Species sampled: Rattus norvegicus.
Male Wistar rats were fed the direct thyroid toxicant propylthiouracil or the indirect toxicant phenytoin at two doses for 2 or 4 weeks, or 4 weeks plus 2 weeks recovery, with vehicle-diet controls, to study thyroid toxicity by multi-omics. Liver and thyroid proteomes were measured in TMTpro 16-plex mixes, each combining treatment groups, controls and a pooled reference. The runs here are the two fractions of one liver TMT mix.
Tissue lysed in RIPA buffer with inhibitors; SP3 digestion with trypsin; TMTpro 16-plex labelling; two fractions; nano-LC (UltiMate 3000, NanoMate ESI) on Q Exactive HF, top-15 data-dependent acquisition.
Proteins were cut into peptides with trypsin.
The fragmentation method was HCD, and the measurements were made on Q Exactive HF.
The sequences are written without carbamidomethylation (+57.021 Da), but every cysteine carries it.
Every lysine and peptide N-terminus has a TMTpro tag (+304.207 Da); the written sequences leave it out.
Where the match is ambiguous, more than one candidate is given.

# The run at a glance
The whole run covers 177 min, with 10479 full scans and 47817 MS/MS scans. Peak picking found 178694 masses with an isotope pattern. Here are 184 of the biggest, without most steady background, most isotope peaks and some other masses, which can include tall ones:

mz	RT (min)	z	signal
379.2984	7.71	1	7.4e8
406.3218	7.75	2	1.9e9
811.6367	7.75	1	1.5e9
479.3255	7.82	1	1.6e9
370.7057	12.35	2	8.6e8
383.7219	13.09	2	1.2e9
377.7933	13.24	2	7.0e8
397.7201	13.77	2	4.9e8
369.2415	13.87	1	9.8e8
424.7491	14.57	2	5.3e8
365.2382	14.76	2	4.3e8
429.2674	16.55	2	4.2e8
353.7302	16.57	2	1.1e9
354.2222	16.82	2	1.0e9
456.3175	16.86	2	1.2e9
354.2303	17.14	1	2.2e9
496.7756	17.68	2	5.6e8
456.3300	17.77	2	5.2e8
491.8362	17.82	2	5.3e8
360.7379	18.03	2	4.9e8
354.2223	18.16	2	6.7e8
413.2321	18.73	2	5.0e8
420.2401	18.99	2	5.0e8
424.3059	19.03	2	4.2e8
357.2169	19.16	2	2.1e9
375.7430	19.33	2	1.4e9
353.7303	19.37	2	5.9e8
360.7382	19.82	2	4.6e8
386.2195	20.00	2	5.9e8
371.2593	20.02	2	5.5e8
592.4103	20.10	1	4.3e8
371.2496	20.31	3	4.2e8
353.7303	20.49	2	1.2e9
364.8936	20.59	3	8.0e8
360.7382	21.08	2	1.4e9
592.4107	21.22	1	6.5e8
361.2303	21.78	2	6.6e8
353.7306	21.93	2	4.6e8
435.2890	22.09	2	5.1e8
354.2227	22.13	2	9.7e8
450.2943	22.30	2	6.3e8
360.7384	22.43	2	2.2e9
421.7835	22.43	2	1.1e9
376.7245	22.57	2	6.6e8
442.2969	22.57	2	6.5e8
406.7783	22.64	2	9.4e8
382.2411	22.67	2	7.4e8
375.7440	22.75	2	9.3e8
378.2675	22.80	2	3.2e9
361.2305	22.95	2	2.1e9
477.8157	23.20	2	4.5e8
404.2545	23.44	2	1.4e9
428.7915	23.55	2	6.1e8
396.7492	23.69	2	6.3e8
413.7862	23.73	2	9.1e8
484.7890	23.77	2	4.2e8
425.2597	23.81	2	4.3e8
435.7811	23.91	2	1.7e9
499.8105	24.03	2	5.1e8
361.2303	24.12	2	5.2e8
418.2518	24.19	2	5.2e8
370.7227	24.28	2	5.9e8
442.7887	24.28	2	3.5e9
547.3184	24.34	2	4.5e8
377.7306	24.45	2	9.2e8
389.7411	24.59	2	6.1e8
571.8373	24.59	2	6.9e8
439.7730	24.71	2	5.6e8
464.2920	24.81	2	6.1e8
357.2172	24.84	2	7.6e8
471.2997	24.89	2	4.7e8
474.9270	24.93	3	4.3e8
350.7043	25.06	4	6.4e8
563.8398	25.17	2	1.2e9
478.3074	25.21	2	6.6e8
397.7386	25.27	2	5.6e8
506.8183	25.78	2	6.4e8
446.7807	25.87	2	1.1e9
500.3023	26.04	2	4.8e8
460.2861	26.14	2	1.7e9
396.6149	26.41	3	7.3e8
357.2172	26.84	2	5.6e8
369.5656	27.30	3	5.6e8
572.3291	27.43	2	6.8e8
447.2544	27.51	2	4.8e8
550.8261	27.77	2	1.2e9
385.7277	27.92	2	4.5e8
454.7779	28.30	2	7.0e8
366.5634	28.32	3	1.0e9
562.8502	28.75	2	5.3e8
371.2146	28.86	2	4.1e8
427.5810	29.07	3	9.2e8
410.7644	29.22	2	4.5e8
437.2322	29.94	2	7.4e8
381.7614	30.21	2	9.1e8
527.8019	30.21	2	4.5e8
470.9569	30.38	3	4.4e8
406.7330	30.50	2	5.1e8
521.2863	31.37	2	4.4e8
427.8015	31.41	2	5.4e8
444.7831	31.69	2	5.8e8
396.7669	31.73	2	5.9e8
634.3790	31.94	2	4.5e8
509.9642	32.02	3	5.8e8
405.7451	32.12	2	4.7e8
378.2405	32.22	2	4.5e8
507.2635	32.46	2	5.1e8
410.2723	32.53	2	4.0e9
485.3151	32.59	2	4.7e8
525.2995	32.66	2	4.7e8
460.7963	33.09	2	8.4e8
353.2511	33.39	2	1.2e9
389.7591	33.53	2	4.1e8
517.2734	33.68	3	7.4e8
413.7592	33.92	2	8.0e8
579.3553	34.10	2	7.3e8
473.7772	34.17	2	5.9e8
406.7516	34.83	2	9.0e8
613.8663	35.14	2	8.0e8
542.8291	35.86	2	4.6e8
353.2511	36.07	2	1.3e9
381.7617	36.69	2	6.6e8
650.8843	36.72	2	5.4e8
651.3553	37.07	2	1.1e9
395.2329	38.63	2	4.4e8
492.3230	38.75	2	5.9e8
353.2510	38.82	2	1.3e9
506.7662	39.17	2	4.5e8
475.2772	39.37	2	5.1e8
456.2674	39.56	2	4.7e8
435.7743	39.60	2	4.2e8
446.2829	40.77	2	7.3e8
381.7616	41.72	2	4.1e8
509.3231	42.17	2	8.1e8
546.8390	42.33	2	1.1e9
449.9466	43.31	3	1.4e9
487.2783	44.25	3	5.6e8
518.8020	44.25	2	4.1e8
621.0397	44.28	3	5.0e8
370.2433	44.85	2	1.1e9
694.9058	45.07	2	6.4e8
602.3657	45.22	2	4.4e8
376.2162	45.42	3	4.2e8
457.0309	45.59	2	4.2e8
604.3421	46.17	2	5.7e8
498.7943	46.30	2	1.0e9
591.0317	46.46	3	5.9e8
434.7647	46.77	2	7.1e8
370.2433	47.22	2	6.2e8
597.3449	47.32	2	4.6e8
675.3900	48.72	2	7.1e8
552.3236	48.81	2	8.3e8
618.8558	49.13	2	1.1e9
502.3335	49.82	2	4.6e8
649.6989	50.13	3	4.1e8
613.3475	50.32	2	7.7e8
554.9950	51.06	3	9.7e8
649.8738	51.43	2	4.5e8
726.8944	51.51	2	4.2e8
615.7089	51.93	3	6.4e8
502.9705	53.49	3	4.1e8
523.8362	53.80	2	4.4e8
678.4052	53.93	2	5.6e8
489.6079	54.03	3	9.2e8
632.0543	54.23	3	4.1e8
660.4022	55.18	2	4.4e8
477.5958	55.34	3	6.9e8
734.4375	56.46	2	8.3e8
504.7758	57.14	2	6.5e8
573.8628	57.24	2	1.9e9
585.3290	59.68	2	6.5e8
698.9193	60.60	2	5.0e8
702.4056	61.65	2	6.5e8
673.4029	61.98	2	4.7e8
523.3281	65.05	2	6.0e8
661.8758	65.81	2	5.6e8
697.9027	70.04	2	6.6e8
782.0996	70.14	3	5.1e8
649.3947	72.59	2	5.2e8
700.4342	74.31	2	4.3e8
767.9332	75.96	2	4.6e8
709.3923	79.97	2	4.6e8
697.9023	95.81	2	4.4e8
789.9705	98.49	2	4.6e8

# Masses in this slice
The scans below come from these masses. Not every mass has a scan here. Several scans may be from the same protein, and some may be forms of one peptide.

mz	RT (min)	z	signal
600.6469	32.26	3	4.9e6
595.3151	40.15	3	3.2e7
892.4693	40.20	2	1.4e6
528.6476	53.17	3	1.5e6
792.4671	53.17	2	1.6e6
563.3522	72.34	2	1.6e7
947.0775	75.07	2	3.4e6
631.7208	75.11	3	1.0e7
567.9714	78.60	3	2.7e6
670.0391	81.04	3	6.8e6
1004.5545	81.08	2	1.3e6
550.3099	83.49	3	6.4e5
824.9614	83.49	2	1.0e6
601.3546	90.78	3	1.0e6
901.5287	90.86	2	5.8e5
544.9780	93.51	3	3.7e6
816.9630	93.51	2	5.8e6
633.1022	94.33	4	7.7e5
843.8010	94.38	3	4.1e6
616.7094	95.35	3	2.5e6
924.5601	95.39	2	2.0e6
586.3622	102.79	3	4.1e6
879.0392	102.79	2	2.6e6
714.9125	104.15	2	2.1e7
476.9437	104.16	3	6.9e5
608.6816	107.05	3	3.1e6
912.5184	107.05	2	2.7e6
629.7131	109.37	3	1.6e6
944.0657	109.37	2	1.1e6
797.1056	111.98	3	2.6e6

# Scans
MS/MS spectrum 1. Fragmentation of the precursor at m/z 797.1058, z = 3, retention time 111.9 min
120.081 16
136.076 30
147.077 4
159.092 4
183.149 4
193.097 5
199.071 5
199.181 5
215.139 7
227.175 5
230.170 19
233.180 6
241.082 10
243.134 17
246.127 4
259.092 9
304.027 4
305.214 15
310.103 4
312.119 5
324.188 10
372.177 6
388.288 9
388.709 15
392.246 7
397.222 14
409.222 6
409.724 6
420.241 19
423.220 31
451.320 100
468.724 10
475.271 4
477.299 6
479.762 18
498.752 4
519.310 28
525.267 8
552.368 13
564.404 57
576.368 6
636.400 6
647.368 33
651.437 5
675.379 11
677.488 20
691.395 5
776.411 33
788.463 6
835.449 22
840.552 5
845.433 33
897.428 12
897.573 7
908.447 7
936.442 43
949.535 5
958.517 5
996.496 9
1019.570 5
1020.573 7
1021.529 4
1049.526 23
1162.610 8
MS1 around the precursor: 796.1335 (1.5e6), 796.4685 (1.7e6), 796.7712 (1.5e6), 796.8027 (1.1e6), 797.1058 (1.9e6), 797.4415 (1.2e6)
Best match: DVQECILEEAGYLIK picked at isotope +1 - high
Source protein: Cytochrome P450 2A2 (Cyp2a2, P15149)
Explained peaks:
y(1): 451.32
y(2): 564.40
y(3): 677.49
y(4): 840.55
y(5): 897.57
b(1): 420.24
b(2): 519.31
b(3): 647.37
b(4): 776.41
b(5): 936.44
b(6): 1049.53
b(7): 1162.61
a(1): 392.25
a(5): 908.45
a(6): 1021.53
int IL-CO: 199.18
int LE-CO: 215.14
int IL: 227.18
int EE-H2O: 241.08
int LE: 243.13
int EE: 259.09
int LEE: 372.18
immonium Y: 136.08
tag ion: 305.21

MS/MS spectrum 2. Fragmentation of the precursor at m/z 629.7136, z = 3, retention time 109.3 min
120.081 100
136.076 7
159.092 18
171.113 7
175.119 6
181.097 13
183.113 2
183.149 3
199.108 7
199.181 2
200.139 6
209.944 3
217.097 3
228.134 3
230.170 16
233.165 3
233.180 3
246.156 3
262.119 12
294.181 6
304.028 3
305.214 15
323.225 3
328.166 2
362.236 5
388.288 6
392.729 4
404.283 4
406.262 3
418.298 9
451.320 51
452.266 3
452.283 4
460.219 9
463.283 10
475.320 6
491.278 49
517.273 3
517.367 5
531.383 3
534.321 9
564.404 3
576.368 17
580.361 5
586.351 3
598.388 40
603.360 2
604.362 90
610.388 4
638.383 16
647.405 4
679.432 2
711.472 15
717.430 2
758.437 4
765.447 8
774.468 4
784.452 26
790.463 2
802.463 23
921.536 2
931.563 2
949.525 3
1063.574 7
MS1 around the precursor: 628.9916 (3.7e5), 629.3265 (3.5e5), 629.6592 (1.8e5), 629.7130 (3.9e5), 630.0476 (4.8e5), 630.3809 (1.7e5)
Best match: GELPTFNILFK - high
Source protein: Cytochrome P450 2A2 (Cyp2a2, P15149)
Explained peaks:
y(1): 451.32
y(2): 598.39
y(3): 711.47
b(1): 362.24
b(2): 491.28
b(3): 604.36
b(5): 802.46
b(6): 949.53
b(7): 1063.57
b(3)-H2O: 586.35
b(5)-H2O: 784.45
a(2): 463.28
a(3): 576.37
a(5): 774.47
a(6): 921.54
int PT-CO: 171.11
int PT-H2O: 181.10
int PT: 199.11
int NI-CO: 200.14
int NI: 228.13
int FN: 262.12
int PTFN: 460.22
immonium F: 120.08
tag ion: 305.21

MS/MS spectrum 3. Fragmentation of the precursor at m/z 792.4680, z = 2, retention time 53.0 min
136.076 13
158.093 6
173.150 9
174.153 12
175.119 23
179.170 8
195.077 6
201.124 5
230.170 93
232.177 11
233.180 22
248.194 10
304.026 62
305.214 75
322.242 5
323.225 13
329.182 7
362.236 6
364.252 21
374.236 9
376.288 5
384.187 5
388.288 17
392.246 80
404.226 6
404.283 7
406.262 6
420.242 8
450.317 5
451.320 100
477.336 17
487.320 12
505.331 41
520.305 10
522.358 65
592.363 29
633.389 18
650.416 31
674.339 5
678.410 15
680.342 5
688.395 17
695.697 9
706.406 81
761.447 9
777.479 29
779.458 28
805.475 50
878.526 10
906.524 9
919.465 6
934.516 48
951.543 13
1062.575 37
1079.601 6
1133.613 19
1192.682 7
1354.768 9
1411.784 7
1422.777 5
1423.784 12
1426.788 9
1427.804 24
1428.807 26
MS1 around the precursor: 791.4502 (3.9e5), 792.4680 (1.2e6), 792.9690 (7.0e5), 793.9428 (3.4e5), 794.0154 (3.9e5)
Best match: SLSNVEQAK - high
Source protein: Cytochrome P450 2A2 (Cyp2a2, P15149)
Explained peaks:
y(1): 451.32
y(2): 522.36
y(3): 650.42
y(4): 779.46
y(5): 878.53
y(7): 1079.60
y(8): 1192.68
b(1): 392.25
b(2): 505.33
b(3): 592.36
b(4): 706.41
b(5): 805.48
b(6): 934.52
b(7): 1062.58
b(8): 1133.61
y(3)-NH3: 633.39
y(4)-H2O: 761.45
b(2)-H2O: 487.32
b(4)-H2O: 688.40
a(1): 364.25
a(2): 477.34
a(4): 678.41
a(5): 777.48
a(6): 906.52
int LS: 201.12
tag ion: 305.21

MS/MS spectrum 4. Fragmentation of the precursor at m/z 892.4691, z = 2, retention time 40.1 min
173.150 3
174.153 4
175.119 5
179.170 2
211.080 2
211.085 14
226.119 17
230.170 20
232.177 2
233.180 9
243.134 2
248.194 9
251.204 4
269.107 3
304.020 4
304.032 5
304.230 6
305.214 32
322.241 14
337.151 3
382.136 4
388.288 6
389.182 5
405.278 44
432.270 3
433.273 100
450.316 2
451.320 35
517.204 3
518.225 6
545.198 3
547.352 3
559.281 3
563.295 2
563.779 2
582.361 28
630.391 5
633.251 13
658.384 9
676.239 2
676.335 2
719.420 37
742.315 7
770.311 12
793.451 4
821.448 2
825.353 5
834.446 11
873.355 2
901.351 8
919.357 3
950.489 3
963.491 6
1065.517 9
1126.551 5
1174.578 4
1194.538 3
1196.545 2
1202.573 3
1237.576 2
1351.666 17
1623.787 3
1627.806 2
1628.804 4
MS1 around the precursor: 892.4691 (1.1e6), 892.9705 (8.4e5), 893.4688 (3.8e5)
Best match: QPQYEDHMK - high
Source protein: Cytochrome P450 2A2 (Cyp2a2, P15149) (or a close relative)
Explained peaks:
y(1): 451.32
y(2): 582.36
y(3): 719.42
y(4): 834.45
y(5): 963.49
y(6): 1126.55
y(6)^2+: 563.78
y(8): 1351.67
y(8)^2+: 676.34
b(1): 433.27
b(3): 658.38
b(4): 821.45
b(5): 950.49
b(6): 1065.52
b(7): 1202.57
y(7)-NH3: 1237.58
a(1): 405.28
a(3): 630.39
a(4): 793.45
a(7): 1174.58
int PQ: 226.12
int HM: 269.11
int EDH: 382.14
int PQY: 389.18
int PQYE: 518.23
int YEDH: 545.20
int PQYED: 633.25
int PQYEDH: 770.31
tag ion: 305.21

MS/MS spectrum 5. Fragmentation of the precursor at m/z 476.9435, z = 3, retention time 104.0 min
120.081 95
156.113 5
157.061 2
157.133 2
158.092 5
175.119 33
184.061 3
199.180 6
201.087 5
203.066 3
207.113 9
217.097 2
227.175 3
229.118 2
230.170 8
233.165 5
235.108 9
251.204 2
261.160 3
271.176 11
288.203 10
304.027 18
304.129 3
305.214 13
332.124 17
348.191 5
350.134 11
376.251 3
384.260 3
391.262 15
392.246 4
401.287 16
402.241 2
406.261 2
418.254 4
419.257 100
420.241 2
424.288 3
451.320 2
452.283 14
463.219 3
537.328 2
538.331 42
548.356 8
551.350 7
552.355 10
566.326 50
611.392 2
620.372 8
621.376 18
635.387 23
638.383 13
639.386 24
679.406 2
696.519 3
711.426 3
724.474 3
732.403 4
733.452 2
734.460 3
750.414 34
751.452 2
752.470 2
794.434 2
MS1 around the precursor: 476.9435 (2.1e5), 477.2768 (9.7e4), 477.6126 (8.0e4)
Best match: NFIDSFLIR - high
Source protein: Cytochrome P450 2A2 (Cyp2a2, P15149) (or a close relative)
Explained peaks:
y(1): 175.12
y(2): 288.20
y(3): 401.29
y(4): 548.36
y(5): 635.39
y(6): 750.41
b(1): 419.26
b(2): 566.33
b(3): 679.41
b(4): 794.43
y(1)-NH3: 158.09
y(2)-NH3: 271.18
y(3)-NH3: 384.26
y(6)-H2O: 732.40
a(1): 391.26
a(2): 538.33
int LI-CO: 199.18
int DS: 203.07
int SF-CO: 207.11
int SF-H2O: 217.10
int LI: 227.18
int ID: 229.12
int FI-CO: 233.17
int SF: 235.11
int FI: 261.16
int DSF-H2O: 332.12
int SFL: 348.19
int DSF: 350.13
int FIDS: 463.22
immonium F: 120.08
tag ion: 305.21

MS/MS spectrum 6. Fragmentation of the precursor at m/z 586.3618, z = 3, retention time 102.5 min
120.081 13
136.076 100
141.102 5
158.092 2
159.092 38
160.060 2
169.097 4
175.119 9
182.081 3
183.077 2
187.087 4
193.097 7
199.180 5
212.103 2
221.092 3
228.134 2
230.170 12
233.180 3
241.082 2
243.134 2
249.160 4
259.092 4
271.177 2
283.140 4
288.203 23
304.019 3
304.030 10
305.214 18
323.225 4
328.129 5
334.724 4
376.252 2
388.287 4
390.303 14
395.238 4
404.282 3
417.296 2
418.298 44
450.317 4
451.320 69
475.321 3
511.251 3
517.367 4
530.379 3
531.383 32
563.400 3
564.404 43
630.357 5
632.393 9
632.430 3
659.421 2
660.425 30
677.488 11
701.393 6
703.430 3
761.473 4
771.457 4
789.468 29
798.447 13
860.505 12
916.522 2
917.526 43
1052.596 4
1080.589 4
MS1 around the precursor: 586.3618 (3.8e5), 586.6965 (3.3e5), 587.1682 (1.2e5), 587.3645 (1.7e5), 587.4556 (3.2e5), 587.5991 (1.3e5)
Best match: ILEEAGYLIK - high
Source protein: Cytochrome P450 2A2 (Cyp2a2, P15149) (or a close relative)
Explained peaks:
y(1): 451.32
y(2): 564.40
y(3): 677.49
b(1): 418.30
b(2): 531.38
b(3): 660.43
b(4): 789.47
b(5): 860.51
b(6): 917.53
b(7): 1080.59
b(4)-H2O: 771.46
a(1): 390.30
a(3): 632.43
a(4): 761.47
a(7): 1052.60
int GY-CO: 193.10
int GY: 221.09
int EE-H2O: 241.08
int LE: 243.13
int EE: 259.09
immonium Y: 136.08
tag ion: 305.21

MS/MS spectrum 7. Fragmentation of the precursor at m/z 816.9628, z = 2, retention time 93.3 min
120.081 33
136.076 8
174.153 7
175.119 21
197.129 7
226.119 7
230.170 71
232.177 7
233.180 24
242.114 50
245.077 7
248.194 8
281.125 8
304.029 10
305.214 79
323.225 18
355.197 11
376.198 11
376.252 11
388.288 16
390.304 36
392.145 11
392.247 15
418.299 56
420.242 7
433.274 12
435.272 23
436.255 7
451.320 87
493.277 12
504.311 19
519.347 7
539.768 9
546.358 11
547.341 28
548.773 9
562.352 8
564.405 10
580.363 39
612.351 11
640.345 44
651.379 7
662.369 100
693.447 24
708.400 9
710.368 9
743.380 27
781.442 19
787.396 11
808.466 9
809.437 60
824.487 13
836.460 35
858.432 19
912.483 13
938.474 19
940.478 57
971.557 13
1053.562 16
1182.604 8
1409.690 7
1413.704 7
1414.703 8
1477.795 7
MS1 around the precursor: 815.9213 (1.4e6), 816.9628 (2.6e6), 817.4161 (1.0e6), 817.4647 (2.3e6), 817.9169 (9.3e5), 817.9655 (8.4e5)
Best match: LEDFMIEK - high
Source protein: Cytochrome P450 2A2 (Cyp2a2, P15149) (or a close relative)
Explained peaks:
y(1): 451.32
y(2): 580.36
y(3): 693.45
y(4): 824.49
y(5): 971.56
b(1): 418.30
b(2): 547.34
b(3): 662.37
b(4): 809.44
b(5): 940.48
b(6): 1053.56
b(7): 1182.60
y(2)-H2O: 562.35
a(1): 390.30
a(2): 519.35
a(4): 781.44
a(5): 912.48
int ED: 245.08
int EDF: 392.15
immonium F: 120.08
tag ion: 305.21

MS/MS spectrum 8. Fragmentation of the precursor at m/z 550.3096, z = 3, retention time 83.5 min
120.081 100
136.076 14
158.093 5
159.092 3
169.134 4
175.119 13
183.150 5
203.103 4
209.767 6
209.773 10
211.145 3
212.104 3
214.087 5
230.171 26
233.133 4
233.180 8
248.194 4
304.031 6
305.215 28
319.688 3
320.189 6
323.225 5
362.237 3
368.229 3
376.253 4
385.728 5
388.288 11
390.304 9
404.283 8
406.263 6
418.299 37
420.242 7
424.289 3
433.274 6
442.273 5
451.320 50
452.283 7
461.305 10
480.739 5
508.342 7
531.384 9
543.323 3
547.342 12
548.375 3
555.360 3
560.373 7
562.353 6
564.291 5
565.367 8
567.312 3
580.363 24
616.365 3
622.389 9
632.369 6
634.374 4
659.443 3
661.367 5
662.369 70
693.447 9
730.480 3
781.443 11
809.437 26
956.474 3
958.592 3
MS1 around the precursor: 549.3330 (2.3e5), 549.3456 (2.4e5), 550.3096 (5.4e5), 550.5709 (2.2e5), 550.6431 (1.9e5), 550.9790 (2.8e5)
Relative to scan 7, this peptide measures about 16.00 Da heavier. Recurring here: that scan's b(1), b(2), b(3), b(4), y(1), y(2) and y(3). Shifted by that mass: scan 7's b(5) to 956.47.
Best match: LEDFM[Oxidation]IEK - high
Source protein: Cytochrome P450 2A2 (Cyp2a2, P15149) (or a close relative)
Explained peaks:
y(1): 451.32
y(2): 580.36
y(3): 693.45
b(1): 418.30
b(2): 547.34
b(3): 662.37
b(4): 809.44
b(5): 956.47
y(2)-H2O: 562.35
a(1): 390.30
a(3): 634.37
a(4): 781.44
immonium F: 120.08
tag ion: 305.22

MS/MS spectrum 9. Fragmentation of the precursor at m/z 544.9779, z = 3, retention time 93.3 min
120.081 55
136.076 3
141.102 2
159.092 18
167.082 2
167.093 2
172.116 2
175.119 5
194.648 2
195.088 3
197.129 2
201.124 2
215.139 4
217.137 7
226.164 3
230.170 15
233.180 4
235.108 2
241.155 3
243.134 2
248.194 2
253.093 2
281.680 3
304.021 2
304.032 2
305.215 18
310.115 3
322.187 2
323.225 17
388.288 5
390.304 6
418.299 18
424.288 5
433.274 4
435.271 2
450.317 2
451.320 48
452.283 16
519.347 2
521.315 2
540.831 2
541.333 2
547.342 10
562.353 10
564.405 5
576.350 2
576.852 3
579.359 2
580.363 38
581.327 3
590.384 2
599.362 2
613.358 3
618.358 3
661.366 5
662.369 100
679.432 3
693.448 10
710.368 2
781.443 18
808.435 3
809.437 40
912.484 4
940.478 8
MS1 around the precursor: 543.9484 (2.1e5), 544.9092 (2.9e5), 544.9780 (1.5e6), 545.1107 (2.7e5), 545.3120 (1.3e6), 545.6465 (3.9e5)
Same neutral mass as scan 7, in a different charge state and at about the same time. Shared peaks include scan 7's b(1), b(2), b(3), b(4), b(5), y(1), y(2) and y(3).
Best match: LEDFMIEK - high
Source protein: Cytochrome P450 2A2 (Cyp2a2, P15149) (or a close relative)
Explained peaks:
y(1): 451.32
y(1)^2+: 226.16
y(2): 580.36
y(3): 693.45
b(1): 418.30
b(2): 547.34
b(3): 662.37
b(4): 809.44
b(5): 940.48
y(2)-H2O: 562.35
y(2)-H2O^2+: 281.68
a(1): 390.30
a(2): 519.35
a(4): 781.44
a(5): 912.48
int IE-CO: 215.14
int IE: 243.13
immonium F: 120.08
tag ion: 305.22

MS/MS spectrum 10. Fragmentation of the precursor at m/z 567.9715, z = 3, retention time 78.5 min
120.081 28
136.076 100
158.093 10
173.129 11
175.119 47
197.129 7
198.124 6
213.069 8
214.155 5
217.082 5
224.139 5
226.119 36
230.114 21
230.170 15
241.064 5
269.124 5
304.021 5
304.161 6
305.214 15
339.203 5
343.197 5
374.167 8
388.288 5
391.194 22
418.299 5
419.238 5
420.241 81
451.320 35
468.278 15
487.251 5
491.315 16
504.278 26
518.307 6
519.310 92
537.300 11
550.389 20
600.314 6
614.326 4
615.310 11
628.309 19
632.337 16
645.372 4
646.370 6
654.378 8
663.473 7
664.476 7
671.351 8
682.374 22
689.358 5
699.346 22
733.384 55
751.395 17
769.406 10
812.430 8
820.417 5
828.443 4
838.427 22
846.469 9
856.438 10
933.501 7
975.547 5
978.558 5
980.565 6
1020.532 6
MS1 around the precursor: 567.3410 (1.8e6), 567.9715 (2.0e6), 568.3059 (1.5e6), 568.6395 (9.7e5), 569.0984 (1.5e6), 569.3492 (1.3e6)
Best match: DVYSSITQLSER - high
Source protein: Cytochrome P450 2A2 (Cyp2a2, P15149) (or a close relative)
Explained peaks:
y(1): 175.12
y(2): 304.16
y(3): 391.19
y(4): 504.28
y(5): 632.34
y(6): 733.38
y(7): 846.47
y(8): 933.50
y(9): 1020.53
b(1): 420.24
b(2): 519.31
b(3): 682.37
b(4): 769.41
b(5): 856.44
y(1)-NH3: 158.09
y(3)-NH3: 374.17
y(4)-NH3: 487.25
y(5)-H2O: 614.33
y(5)-NH3: 615.31
b(4)-H2O: 751.40
b(5)-H2O: 838.43
a(2): 491.32
a(3): 654.38
a(5): 828.44
int SE: 217.08
int TQ: 230.11
int ITQ: 343.20
immonium Y: 136.08
tag ion: 305.21

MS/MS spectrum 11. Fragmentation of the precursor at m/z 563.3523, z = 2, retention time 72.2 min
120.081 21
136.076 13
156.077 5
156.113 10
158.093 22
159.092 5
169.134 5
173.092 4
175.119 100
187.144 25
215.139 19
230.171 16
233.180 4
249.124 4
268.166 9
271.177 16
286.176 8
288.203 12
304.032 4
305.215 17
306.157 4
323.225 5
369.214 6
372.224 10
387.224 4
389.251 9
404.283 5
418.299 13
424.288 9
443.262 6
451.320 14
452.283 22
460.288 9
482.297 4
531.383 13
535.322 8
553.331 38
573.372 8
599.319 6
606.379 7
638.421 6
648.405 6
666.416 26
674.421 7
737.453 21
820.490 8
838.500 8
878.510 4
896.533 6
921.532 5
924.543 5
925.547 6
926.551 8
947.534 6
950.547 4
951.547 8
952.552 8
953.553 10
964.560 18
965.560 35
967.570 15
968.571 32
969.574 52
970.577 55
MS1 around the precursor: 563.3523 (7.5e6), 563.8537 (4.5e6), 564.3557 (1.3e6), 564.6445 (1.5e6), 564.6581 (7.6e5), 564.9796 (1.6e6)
Best match: FTIATLR - high
Source protein: Cytochrome P450 2A2 (Cyp2a2, P15149)
Explained peaks:
y(1): 175.12
y(2): 288.20
y(3): 389.25
y(4): 460.29
y(5): 573.37
y(6): 674.42
b(1): 452.28
b(2): 553.33
b(3): 666.42
b(4): 737.45
b(5): 838.50
y(1)-NH3: 158.09
y(2)-NH3: 271.18
y(3)-NH3: 372.22
y(4)-NH3: 443.26
b(2)-H2O: 535.32
b(3)-H2O: 648.41
b(5)-H2O: 820.49
a(1): 424.29
a(3): 638.42
int AT: 173.09
int TI-CO: 187.14
int TI: 215.14
int TIA-H2O: 268.17
int TIA: 286.18
int TIAT: 387.22
immonium F: 120.08
tag ion: 305.22

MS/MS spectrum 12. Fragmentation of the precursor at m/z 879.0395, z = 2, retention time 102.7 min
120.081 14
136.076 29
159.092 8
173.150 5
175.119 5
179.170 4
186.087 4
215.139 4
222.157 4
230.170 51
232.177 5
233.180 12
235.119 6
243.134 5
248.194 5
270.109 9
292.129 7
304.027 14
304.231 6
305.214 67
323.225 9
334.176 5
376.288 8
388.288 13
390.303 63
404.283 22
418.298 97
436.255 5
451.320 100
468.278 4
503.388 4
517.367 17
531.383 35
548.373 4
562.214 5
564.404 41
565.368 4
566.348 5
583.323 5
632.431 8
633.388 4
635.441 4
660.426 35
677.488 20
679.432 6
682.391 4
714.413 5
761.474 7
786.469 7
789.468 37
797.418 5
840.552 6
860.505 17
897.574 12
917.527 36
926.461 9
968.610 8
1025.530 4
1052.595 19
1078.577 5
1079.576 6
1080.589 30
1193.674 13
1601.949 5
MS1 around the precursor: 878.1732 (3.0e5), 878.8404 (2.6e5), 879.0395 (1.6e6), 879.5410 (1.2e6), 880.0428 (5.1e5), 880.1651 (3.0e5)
The same neutral mass as scan 6, at another charge and at about the same time. Shared peaks include that scan's b(3), b(4), b(5), b(6), b(7), y(1), y(2) and y(3).
Best match: ILEEAGYLIK - high
Source protein: Cytochrome P450 2A2 (Cyp2a2, P15149) (or a close relative)
Explained peaks:
y(1): 451.32
y(2): 564.40
y(3): 677.49
y(4): 840.55
y(5): 897.57
y(6): 968.61
b(1): 418.30
b(2): 531.38
b(3): 660.43
b(4): 789.47
b(5): 860.51
b(6): 917.53
b(7): 1080.59
b(8): 1193.67
a(1): 390.30
a(2): 503.39
a(3): 632.43
a(4): 761.47
a(7): 1052.60
int LE-CO: 215.14
int LE: 243.13
int AGY: 292.13
int GYL: 334.18
immonium Y: 136.08
tag ion: 305.21

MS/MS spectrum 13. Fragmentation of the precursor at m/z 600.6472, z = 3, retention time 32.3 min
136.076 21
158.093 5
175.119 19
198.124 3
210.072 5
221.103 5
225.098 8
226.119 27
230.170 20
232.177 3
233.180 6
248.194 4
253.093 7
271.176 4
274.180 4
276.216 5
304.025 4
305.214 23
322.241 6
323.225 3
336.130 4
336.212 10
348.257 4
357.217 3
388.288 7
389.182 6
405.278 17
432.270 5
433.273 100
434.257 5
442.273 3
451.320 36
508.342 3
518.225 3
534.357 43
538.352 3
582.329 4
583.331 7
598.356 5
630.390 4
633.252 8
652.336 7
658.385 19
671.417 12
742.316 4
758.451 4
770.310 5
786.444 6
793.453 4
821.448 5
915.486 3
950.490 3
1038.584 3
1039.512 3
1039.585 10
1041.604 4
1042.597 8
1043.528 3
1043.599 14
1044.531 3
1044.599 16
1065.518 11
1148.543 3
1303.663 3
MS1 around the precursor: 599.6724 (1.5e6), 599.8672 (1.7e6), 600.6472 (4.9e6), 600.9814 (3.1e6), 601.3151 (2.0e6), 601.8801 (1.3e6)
Against scan 4, the neutral mass is about 16.00 Da heavier. The peaks in common include scan 4's b(1), b(3), b(4), b(5), b(6) and y(1). Shifted by that mass: scan 4's y(2) to 598.36.
Best match: QPQYEDHM[Oxidation]K - high
Source protein: Cytochrome P450 2A2 (Cyp2a2, P15149) (or a close relative)
Explained peaks:
y(1): 451.32
y(2): 598.36
b(1): 433.27
b(3): 658.39
b(4): 821.45
b(5): 950.49
b(6): 1065.52
y(2)-CH4SO: 534.36
y(3)-CH4SO: 671.42
y(4)-CH4SO: 786.44
y(5)-CH4SO: 915.49
y(8)-CH4SO: 1303.66
a(1): 405.28
a(3): 630.39
a(4): 793.45
int PQY: 389.18
int PQYE: 518.23
int PQYED: 633.25
int PQYEDH: 770.31
immonium Y: 136.08
tag ion: 305.21

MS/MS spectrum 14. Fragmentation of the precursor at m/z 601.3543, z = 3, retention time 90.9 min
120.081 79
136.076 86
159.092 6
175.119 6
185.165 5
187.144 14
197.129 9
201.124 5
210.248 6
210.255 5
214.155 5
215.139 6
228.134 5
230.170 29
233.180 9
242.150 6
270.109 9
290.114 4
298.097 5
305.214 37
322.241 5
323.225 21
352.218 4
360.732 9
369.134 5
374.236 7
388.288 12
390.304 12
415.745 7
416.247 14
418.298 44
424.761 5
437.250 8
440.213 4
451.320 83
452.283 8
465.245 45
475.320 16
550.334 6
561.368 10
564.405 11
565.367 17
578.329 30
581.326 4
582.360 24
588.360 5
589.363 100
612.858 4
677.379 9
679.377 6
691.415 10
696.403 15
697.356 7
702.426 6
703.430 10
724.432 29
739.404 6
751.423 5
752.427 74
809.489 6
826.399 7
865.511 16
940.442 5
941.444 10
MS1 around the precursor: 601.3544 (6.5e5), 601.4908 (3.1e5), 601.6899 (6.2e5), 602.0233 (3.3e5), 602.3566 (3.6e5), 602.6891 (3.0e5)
Best match: IGNYLQLNMK - high
Source protein: Cytochrome P450 2A2 (Cyp2a2, P15149)
Explained peaks:
y(1): 451.32
y(2): 582.36
y(3): 696.40
y(4): 809.49
b(1): 418.30
b(2): 475.32
b(3): 589.36
b(4): 752.43
b(5): 865.51
y(3)-NH3: 679.38
a(1): 390.30
a(3): 561.37
a(4): 724.43
int LQ-CO: 214.16
int LN: 228.13
int LQ: 242.15
immonium Y: 136.08
tag ion: 305.21

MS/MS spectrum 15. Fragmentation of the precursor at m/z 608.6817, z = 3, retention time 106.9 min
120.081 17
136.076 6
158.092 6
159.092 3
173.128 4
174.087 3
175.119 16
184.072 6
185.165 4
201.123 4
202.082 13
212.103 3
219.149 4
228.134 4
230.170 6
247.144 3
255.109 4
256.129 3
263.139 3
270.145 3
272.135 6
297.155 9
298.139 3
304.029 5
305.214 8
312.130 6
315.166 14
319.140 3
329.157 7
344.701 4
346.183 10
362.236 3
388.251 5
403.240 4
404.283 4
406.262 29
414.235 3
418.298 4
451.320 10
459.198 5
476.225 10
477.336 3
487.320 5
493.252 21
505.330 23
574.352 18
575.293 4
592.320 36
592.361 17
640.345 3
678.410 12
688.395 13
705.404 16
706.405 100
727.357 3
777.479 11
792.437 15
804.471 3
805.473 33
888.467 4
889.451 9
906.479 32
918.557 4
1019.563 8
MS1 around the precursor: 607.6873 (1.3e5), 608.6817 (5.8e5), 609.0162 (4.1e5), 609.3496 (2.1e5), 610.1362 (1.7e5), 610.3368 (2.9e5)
Best match: TVSNVINSIVFGNR - high
Source protein: Cytochrome P450 2A2 (Cyp2a2, P15149)
Explained peaks:
y(1): 175.12
y(3): 346.18
y(4): 493.25
y(5): 592.32
y(6): 705.40
y(7): 792.44
y(8): 906.48
y(9): 1019.56
b(1): 406.26
b(2): 505.33
b(3): 592.36
b(4): 706.41
b(5): 805.47
b(6): 918.56
y(1)-NH3: 158.09
y(2)-NH3: 272.14
y(3)-NH3: 329.16
y(4)-NH3: 476.23
y(5)-NH3: 575.29
y(8)-H2O: 888.47
y(8)-NH3: 889.45
b(2)-H2O: 487.32
b(3)-H2O: 574.35
b(4)-H2O: 688.40
a(2): 477.34
a(4): 678.41
a(5): 777.48
int SI-CO: 173.13
int SN-CO: 174.09
int SN-H2O: 184.07
int SI: 201.12
int SN: 202.08
int VF-CO: 219.15
int IN: 228.13
int VF: 247.14
int INS-H2O: 297.16
int INS: 315.17
int FGN: 319.14
int SNVI: 414.24
immonium F: 120.08
tag ion: 305.21

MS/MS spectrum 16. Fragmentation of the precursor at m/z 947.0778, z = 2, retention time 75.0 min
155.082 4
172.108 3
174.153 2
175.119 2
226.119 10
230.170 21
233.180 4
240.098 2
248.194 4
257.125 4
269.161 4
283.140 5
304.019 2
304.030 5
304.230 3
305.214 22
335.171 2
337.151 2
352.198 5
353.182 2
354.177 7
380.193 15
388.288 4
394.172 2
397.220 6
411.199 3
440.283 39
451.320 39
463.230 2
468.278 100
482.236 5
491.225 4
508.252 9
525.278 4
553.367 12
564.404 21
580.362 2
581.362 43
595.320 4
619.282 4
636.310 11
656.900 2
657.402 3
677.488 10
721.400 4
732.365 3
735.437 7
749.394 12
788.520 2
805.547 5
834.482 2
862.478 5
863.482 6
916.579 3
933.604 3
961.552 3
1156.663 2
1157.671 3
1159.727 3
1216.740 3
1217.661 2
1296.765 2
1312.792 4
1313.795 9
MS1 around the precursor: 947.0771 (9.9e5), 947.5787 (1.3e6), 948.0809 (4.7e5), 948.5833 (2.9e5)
Best match: YLPGPQQQIIK - high
Source protein: Cytochrome P450 2A2 (Cyp2a2, P15149) (or a close relative)
Explained peaks:
y(1): 451.32
y(2): 564.40
y(3): 677.49
y(4): 805.55
y(5): 933.60
y(9): 1312.79
y(9)^2+: 656.90
b(1): 468.28
b(2): 581.36
b(4): 735.44
y(4)-NH3: 788.52
y(5)-NH3: 916.58
a(1): 440.28
a(2): 553.37
int PG: 155.08
int PQ: 226.12
int QQ: 257.13
int GPQ: 283.14
int PQQ: 354.18
int PGPQ: 380.19
int GPQQ: 411.20
int PQQQ: 482.24
int PGPQQ: 508.25
int PQQQI: 595.32
int PGPQQQ: 636.31
tag ion: 305.21
y(9)^2+ 13C: 657.40

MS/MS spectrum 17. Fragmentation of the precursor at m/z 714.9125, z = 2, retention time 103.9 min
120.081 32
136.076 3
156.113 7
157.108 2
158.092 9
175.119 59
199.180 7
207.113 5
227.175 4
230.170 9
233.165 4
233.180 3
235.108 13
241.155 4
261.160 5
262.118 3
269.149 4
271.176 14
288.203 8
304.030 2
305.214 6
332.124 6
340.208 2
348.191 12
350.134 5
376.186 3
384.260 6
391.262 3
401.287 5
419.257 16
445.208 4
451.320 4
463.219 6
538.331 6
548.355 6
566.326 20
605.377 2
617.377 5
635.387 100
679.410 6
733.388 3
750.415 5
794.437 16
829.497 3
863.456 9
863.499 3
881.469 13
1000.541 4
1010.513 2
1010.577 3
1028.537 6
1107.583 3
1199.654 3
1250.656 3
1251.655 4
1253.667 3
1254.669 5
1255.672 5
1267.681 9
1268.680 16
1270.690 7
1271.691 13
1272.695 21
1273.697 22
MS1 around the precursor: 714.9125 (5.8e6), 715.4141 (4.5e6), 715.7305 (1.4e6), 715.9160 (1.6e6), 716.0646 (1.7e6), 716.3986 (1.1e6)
The same neutral mass as scan 5, at another charge and at about the same time. Shared peaks include scan 5's b(3), b(4), y(1), y(2), y(3), y(4), y(5) and y(6).
Best match: NFIDSFLIR - high
Source protein: Cytochrome P450 2A2 (Cyp2a2, P15149) (or a close relative)
Explained peaks:
y(1): 175.12
y(2): 288.20
y(3): 401.29
y(4): 548.36
y(5): 635.39
y(6): 750.42
y(7): 863.50
b(1): 419.26
b(2): 566.33
b(3): 679.41
b(4): 794.44
b(5): 881.47
b(6): 1028.54
y(1)-H2O: 157.11
y(1)-NH3: 158.09
y(2)-NH3: 271.18
y(3)-NH3: 384.26
y(5)-H2O: 617.38
y(6)-NH3: 733.39
b(5)-H2O: 863.46
a(1): 391.26
a(2): 538.33
a(6): 1000.54
int LI-CO: 199.18
int SF-CO: 207.11
int LI: 227.18
int FI-CO: 233.17
int SF: 235.11
int FI: 261.16
int DSF-H2O: 332.12
int SFL: 348.19
int DSF: 350.13
int FID: 376.19
int FIDS: 463.22
immonium F: 120.08
tag ion: 305.21

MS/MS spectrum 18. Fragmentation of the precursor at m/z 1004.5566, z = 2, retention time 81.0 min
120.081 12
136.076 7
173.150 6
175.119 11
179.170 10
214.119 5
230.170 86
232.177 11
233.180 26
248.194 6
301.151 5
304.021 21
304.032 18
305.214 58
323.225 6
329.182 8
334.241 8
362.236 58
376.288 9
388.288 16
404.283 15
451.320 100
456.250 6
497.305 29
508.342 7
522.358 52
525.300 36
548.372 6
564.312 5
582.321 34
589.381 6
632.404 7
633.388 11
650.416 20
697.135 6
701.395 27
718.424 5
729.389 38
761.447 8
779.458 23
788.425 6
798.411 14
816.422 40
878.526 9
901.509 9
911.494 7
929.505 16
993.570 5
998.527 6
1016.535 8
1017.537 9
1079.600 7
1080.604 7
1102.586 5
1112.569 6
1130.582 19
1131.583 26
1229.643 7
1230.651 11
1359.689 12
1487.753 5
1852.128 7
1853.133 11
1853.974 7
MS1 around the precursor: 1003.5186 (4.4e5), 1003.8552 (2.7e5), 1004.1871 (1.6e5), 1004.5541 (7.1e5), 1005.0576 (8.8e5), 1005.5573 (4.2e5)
Against scan 3, this peptide measures about 424.18 Da heavier. Shared peaks include that scan's y(1), y(2), y(3), y(4), y(5) and y(7). Shifted by that mass: scan 3's b(1) to 816.42 (b(5) here), b(2) to 929.51 (b(6) here), b(3) to 1016.54 (b(7) here), b(4) to 1130.58 (b(8) here), b(5) to 1229.64 (b(9) here).
Best match: GYGFSLSNVEQAK - high
Source protein: Cytochrome P450 2A2 (Cyp2a2, P15149)
Explained peaks:
y(1): 451.32
y(2): 522.36
y(3): 650.42
y(4): 779.46
y(5): 878.53
y(7): 1079.60
b(1): 362.24
b(2): 525.30
b(3): 582.32
b(4): 729.39
b(5): 816.42
b(6): 929.51
b(7): 1016.54
b(8): 1130.58
b(9): 1229.64
y(3)-H2O: 632.40
y(3)-NH3: 633.39
y(4)-H2O: 761.45
b(3)-H2O: 564.31
b(5)-H2O: 798.41
b(6)-H2O: 911.49
b(7)-H2O: 998.53
b(8)-H2O: 1112.57
a(1): 334.24
a(2): 497.31
a(4): 701.40
a(5): 788.43
a(6): 901.51
a(8): 1102.59
int NV: 214.12
int SNV: 301.15
immonium F: 120.08
immonium Y: 136.08
tag ion: 305.21
b(7) 13C: 1017.54
y(7) 13C: 1080.60
b(8) 13C: 1131.58

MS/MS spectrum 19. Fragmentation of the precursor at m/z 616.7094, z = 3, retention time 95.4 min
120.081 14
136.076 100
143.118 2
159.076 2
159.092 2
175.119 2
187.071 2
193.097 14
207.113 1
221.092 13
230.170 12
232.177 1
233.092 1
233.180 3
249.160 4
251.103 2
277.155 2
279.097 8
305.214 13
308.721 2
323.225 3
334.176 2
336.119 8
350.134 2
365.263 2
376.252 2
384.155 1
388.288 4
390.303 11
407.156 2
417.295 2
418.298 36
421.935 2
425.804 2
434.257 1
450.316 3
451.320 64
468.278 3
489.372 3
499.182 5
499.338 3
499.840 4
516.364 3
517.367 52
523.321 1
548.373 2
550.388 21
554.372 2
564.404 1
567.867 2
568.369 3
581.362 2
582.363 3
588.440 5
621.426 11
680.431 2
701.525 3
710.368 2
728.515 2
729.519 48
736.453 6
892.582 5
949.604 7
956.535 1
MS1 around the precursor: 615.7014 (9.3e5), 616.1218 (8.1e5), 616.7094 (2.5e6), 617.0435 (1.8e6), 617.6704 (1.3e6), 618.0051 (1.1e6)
Best match: IVVLYGYDAVK - high
Source protein: Cytochrome P450 2A2 (Cyp2a2, P15149)
Explained peaks:
y(1): 451.32
y(2): 550.39
y(3): 621.43
y(4): 736.45
y(6): 956.54
b(1): 418.30
b(2): 517.37
b(4): 729.52
b(5): 892.58
b(6): 949.60
a(1): 390.30
a(2): 489.37
a(3): 588.44
a(4): 701.53
int DA-CO: 159.08
int DA: 187.07
int YG-CO: 193.10
int YG: 221.09
int LY-CO: 249.16
int YD-CO: 251.10
int LY: 277.16
int YD: 279.10
int LYG: 334.18
int GYD: 336.12
int YDA: 350.13
int YGY: 384.16
int GYDA: 407.16
int YGYD: 499.18
immonium Y: 136.08
tag ion: 305.21

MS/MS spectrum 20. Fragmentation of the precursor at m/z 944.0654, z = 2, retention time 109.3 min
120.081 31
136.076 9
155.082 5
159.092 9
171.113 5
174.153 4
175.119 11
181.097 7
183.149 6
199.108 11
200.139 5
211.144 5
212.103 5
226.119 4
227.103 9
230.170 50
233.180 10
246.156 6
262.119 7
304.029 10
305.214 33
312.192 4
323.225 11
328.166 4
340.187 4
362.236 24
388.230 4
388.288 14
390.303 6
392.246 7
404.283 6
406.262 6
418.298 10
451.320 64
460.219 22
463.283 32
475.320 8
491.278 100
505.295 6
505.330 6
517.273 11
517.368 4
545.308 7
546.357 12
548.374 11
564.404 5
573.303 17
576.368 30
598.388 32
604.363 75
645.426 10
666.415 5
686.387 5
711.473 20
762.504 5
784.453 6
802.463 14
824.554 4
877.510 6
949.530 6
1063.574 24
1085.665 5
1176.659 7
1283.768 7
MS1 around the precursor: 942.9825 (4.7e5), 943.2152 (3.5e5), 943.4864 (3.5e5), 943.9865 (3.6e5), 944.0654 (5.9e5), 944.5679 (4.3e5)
Same neutral mass as scan 2, at another charge and at about the same time. The peaks in common include scan 2's b(2), b(3), b(5), b(6), b(7), y(1), y(2) and y(3).
Best match: GELPTFNILFK - high
Source protein: Cytochrome P450 2A2 (Cyp2a2, P15149)
Explained peaks:
y(1): 451.32
y(2): 598.39
y(3): 711.47
y(4): 824.55
y(6): 1085.67
y(8): 1283.77
b(1): 362.24
b(2): 491.28
b(3): 604.36
b(5): 802.46
b(6): 949.53
b(7): 1063.57
b(8): 1176.66
b(5)-H2O: 784.45
a(2): 463.28
a(3): 576.37
int PT-CO: 171.11
int PT-H2O: 181.10
int LP-CO: 183.15
int PT: 199.11
int LP: 211.14
int FN: 262.12
int LPT: 312.19
int ELP: 340.19
int PTFN: 460.22
int PTFNI: 573.30
int PTFNIL: 686.39
immonium F: 120.08
tag ion: 305.21

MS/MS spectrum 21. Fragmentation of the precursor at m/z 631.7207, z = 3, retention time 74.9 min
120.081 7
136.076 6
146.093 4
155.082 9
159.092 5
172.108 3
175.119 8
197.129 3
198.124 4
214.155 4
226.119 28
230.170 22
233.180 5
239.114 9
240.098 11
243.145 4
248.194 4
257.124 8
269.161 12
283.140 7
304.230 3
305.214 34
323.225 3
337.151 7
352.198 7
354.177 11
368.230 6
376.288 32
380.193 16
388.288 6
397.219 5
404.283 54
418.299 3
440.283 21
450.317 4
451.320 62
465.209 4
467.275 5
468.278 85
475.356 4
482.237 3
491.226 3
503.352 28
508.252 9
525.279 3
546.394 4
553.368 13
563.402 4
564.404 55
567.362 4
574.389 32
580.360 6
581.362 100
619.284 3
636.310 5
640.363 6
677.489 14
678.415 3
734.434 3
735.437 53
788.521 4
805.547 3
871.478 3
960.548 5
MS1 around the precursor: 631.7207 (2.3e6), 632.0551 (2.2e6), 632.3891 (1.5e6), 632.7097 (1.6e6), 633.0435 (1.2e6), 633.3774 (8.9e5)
Same neutral mass as scan 16, at another charge and at about the same time. Recurring here: that scan's b(1), b(2), b(4), y(1), y(2), y(3) and y(4).
Best match: YLPGPQQQIIK - high
Source protein: Cytochrome P450 2A2 (Cyp2a2, P15149) (or a close relative)
Explained peaks:
y(1): 451.32
y(2): 564.40
y(3): 677.49
y(4): 805.55
b(1): 468.28
b(2): 581.36
b(3): 678.42
b(4): 735.44
b(6): 960.55
y(2)-H2O: 546.39
y(4)-NH3: 788.52
a(1): 440.28
a(2): 553.37
int PG: 155.08
int PQ-CO: 198.12
int PQ: 226.12
int QQ: 257.12
int GPQ: 283.14
int PQQ: 354.18
int PGPQ: 380.19
int PQQQ: 482.24
int PGPQQ: 508.25
int PGPQQQ: 636.31
immonium Y: 136.08
tag ion: 305.21

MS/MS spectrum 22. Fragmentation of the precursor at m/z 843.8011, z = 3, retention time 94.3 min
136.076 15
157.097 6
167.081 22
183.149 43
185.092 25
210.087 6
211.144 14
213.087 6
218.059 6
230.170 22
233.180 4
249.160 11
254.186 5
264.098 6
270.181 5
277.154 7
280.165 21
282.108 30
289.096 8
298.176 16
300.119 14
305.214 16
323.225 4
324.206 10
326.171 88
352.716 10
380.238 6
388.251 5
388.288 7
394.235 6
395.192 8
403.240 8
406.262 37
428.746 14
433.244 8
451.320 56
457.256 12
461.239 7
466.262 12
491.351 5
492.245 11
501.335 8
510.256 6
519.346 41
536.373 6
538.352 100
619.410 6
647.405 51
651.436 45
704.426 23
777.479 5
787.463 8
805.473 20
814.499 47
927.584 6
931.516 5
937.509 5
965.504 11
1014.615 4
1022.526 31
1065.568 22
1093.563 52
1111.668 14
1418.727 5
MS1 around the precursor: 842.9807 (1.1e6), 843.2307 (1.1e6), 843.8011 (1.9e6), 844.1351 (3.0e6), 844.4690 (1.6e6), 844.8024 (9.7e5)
Best match: TLQGTCGAPIDPSIYLSK - high
Source protein: Cytochrome P450 2A2 (Cyp2a2, P15149)
Explained peaks:
y(1): 451.32
y(2): 538.35
y(3): 651.44
y(4): 814.50
y(5): 927.58
y(6): 1014.62
y(7): 1111.67
b(1): 406.26
b(2): 519.35
b(3): 647.41
b(4): 704.43
b(5): 805.47
b(6): 965.50
b(7): 1022.53
b(8): 1093.56
b(11): 1418.73
b(2)-H2O: 501.34
b(5)-H2O: 787.46
a(2): 491.35
a(3): 619.41
a(5): 777.48
a(6): 937.51
a(8): 1065.57
int PS-CO: 157.10
int PS-H2O: 167.08
int PI-CO: 183.15
int PS: 185.09
int PI: 211.14
int DP: 213.09
int CG: 218.06
int IY-CO: 249.16
int IY: 277.15
int PSI-H2O: 280.17
int DPS-H2O: 282.11
int CGA: 289.10
int PSI: 298.18
int DPS: 300.12
int PID: 326.17
int PSIY: 461.24
int PIDPS: 510.26
immonium Y: 136.08
tag ion: 305.21

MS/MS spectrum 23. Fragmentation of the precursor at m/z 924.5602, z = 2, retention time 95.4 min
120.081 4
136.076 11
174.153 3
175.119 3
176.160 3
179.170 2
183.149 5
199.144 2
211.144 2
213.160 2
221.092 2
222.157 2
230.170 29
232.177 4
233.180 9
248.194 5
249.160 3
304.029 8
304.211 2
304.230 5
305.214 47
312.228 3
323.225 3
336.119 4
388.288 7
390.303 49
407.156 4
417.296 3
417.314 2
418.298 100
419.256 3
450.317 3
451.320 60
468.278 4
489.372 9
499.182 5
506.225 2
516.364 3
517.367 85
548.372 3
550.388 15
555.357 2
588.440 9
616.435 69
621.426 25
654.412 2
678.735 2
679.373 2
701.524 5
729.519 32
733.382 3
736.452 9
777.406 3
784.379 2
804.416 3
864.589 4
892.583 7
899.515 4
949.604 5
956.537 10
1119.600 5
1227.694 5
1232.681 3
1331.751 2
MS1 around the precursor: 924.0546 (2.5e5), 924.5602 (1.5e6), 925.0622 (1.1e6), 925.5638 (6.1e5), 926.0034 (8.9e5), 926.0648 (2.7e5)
Same neutral mass as scan 19, in a different charge state and at about the same time. Recurring here: scan 19's b(4), b(5), b(6), y(1), y(2), y(3), y(4) and y(6).
Best match: IVVLYGYDAVK - high
Source protein: Cytochrome P450 2A2 (Cyp2a2, P15149)
Explained peaks:
y(1): 451.32
y(2): 550.39
y(3): 621.43
y(4): 736.45
y(5): 899.52
y(6): 956.54
y(7): 1119.60
y(8): 1232.68
y(9): 1331.75
b(1): 418.30
b(2): 517.37
b(3): 616.44
b(4): 729.52
b(5): 892.58
b(6): 949.60
b(8): 1227.69
a(1): 390.30
a(2): 489.37
a(3): 588.44
a(4): 701.52
a(5): 864.59
int VV: 199.14
int VL: 213.16
int YG: 221.09
int VVL: 312.23
int GYD: 336.12
int GYDA: 407.16
int YGYD: 499.18
immonium Y: 136.08
tag ion: 305.21

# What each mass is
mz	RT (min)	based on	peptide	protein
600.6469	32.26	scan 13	QPQYEDHM[Oxidation]K	Cyp2a2 (or a close relative)
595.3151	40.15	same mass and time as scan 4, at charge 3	QPQYEDHMK	Cyp2a2 (or a close relative)
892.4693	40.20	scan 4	QPQYEDHMK	Cyp2a2 (or a close relative)
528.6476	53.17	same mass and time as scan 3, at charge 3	SLSNVEQAK	Cyp2a2
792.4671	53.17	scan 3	SLSNVEQAK	Cyp2a2
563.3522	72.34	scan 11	FTIATLR	Cyp2a2
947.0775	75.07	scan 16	YLPGPQQQIIK	Cyp2a2 (or a close relative)
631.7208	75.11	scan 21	YLPGPQQQIIK	Cyp2a2 (or a close relative)
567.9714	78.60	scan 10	DVYSSITQLSER	Cyp2a2 (or a close relative)
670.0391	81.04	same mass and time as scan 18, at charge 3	GYGFSLSNVEQAK	Cyp2a2
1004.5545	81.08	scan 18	GYGFSLSNVEQAK	Cyp2a2
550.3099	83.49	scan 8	LEDFM[Oxidation]IEK	Cyp2a2 (or a close relative)
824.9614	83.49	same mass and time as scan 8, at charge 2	LEDFM[Oxidation]IEK	Cyp2a2 (or a close relative)
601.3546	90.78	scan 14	IGNYLQLNMK	Cyp2a2
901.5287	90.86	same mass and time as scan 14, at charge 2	IGNYLQLNMK	Cyp2a2
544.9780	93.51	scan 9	LEDFMIEK	Cyp2a2 (or a close relative)
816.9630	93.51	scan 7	LEDFMIEK	Cyp2a2 (or a close relative)
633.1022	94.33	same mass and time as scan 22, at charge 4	TLQGTCGAPIDPSIYLSK	Cyp2a2
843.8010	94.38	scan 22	TLQGTCGAPIDPSIYLSK	Cyp2a2
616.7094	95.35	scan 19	IVVLYGYDAVK	Cyp2a2
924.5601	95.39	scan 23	IVVLYGYDAVK	Cyp2a2
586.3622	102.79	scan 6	ILEEAGYLIK	Cyp2a2 (or a close relative)
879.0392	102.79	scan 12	ILEEAGYLIK	Cyp2a2 (or a close relative)
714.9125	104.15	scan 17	NFIDSFLIR	Cyp2a2 (or a close relative)
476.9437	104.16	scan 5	NFIDSFLIR	Cyp2a2 (or a close relative)
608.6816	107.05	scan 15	TVSNVINSIVFGNR	Cyp2a2
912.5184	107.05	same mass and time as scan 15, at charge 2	TVSNVINSIVFGNR	Cyp2a2
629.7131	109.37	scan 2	GELPTFNILFK	Cyp2a2
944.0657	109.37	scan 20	GELPTFNILFK	Cyp2a2
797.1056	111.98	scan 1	DVQECILEEAGYLIK picked at isotope +1	Cyp2a2

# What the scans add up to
- Scans 1, 2, 3, 4, 5, 6, 7, 8, 9, 10, 11, 12, 13, 14, 15, 16, 17, 18, 19, 20, 21, 22 and 23: 15 peptides of Cytochrome P450 2A2 (Cyp2a2, P15149). These scans cover residues 42-63, 77-87, 101-124, 129-135, 143-189, 228-238, 243-250, 265-273 and 338-346 of its 492 residues. 6 of the peptides could also come from a close relative.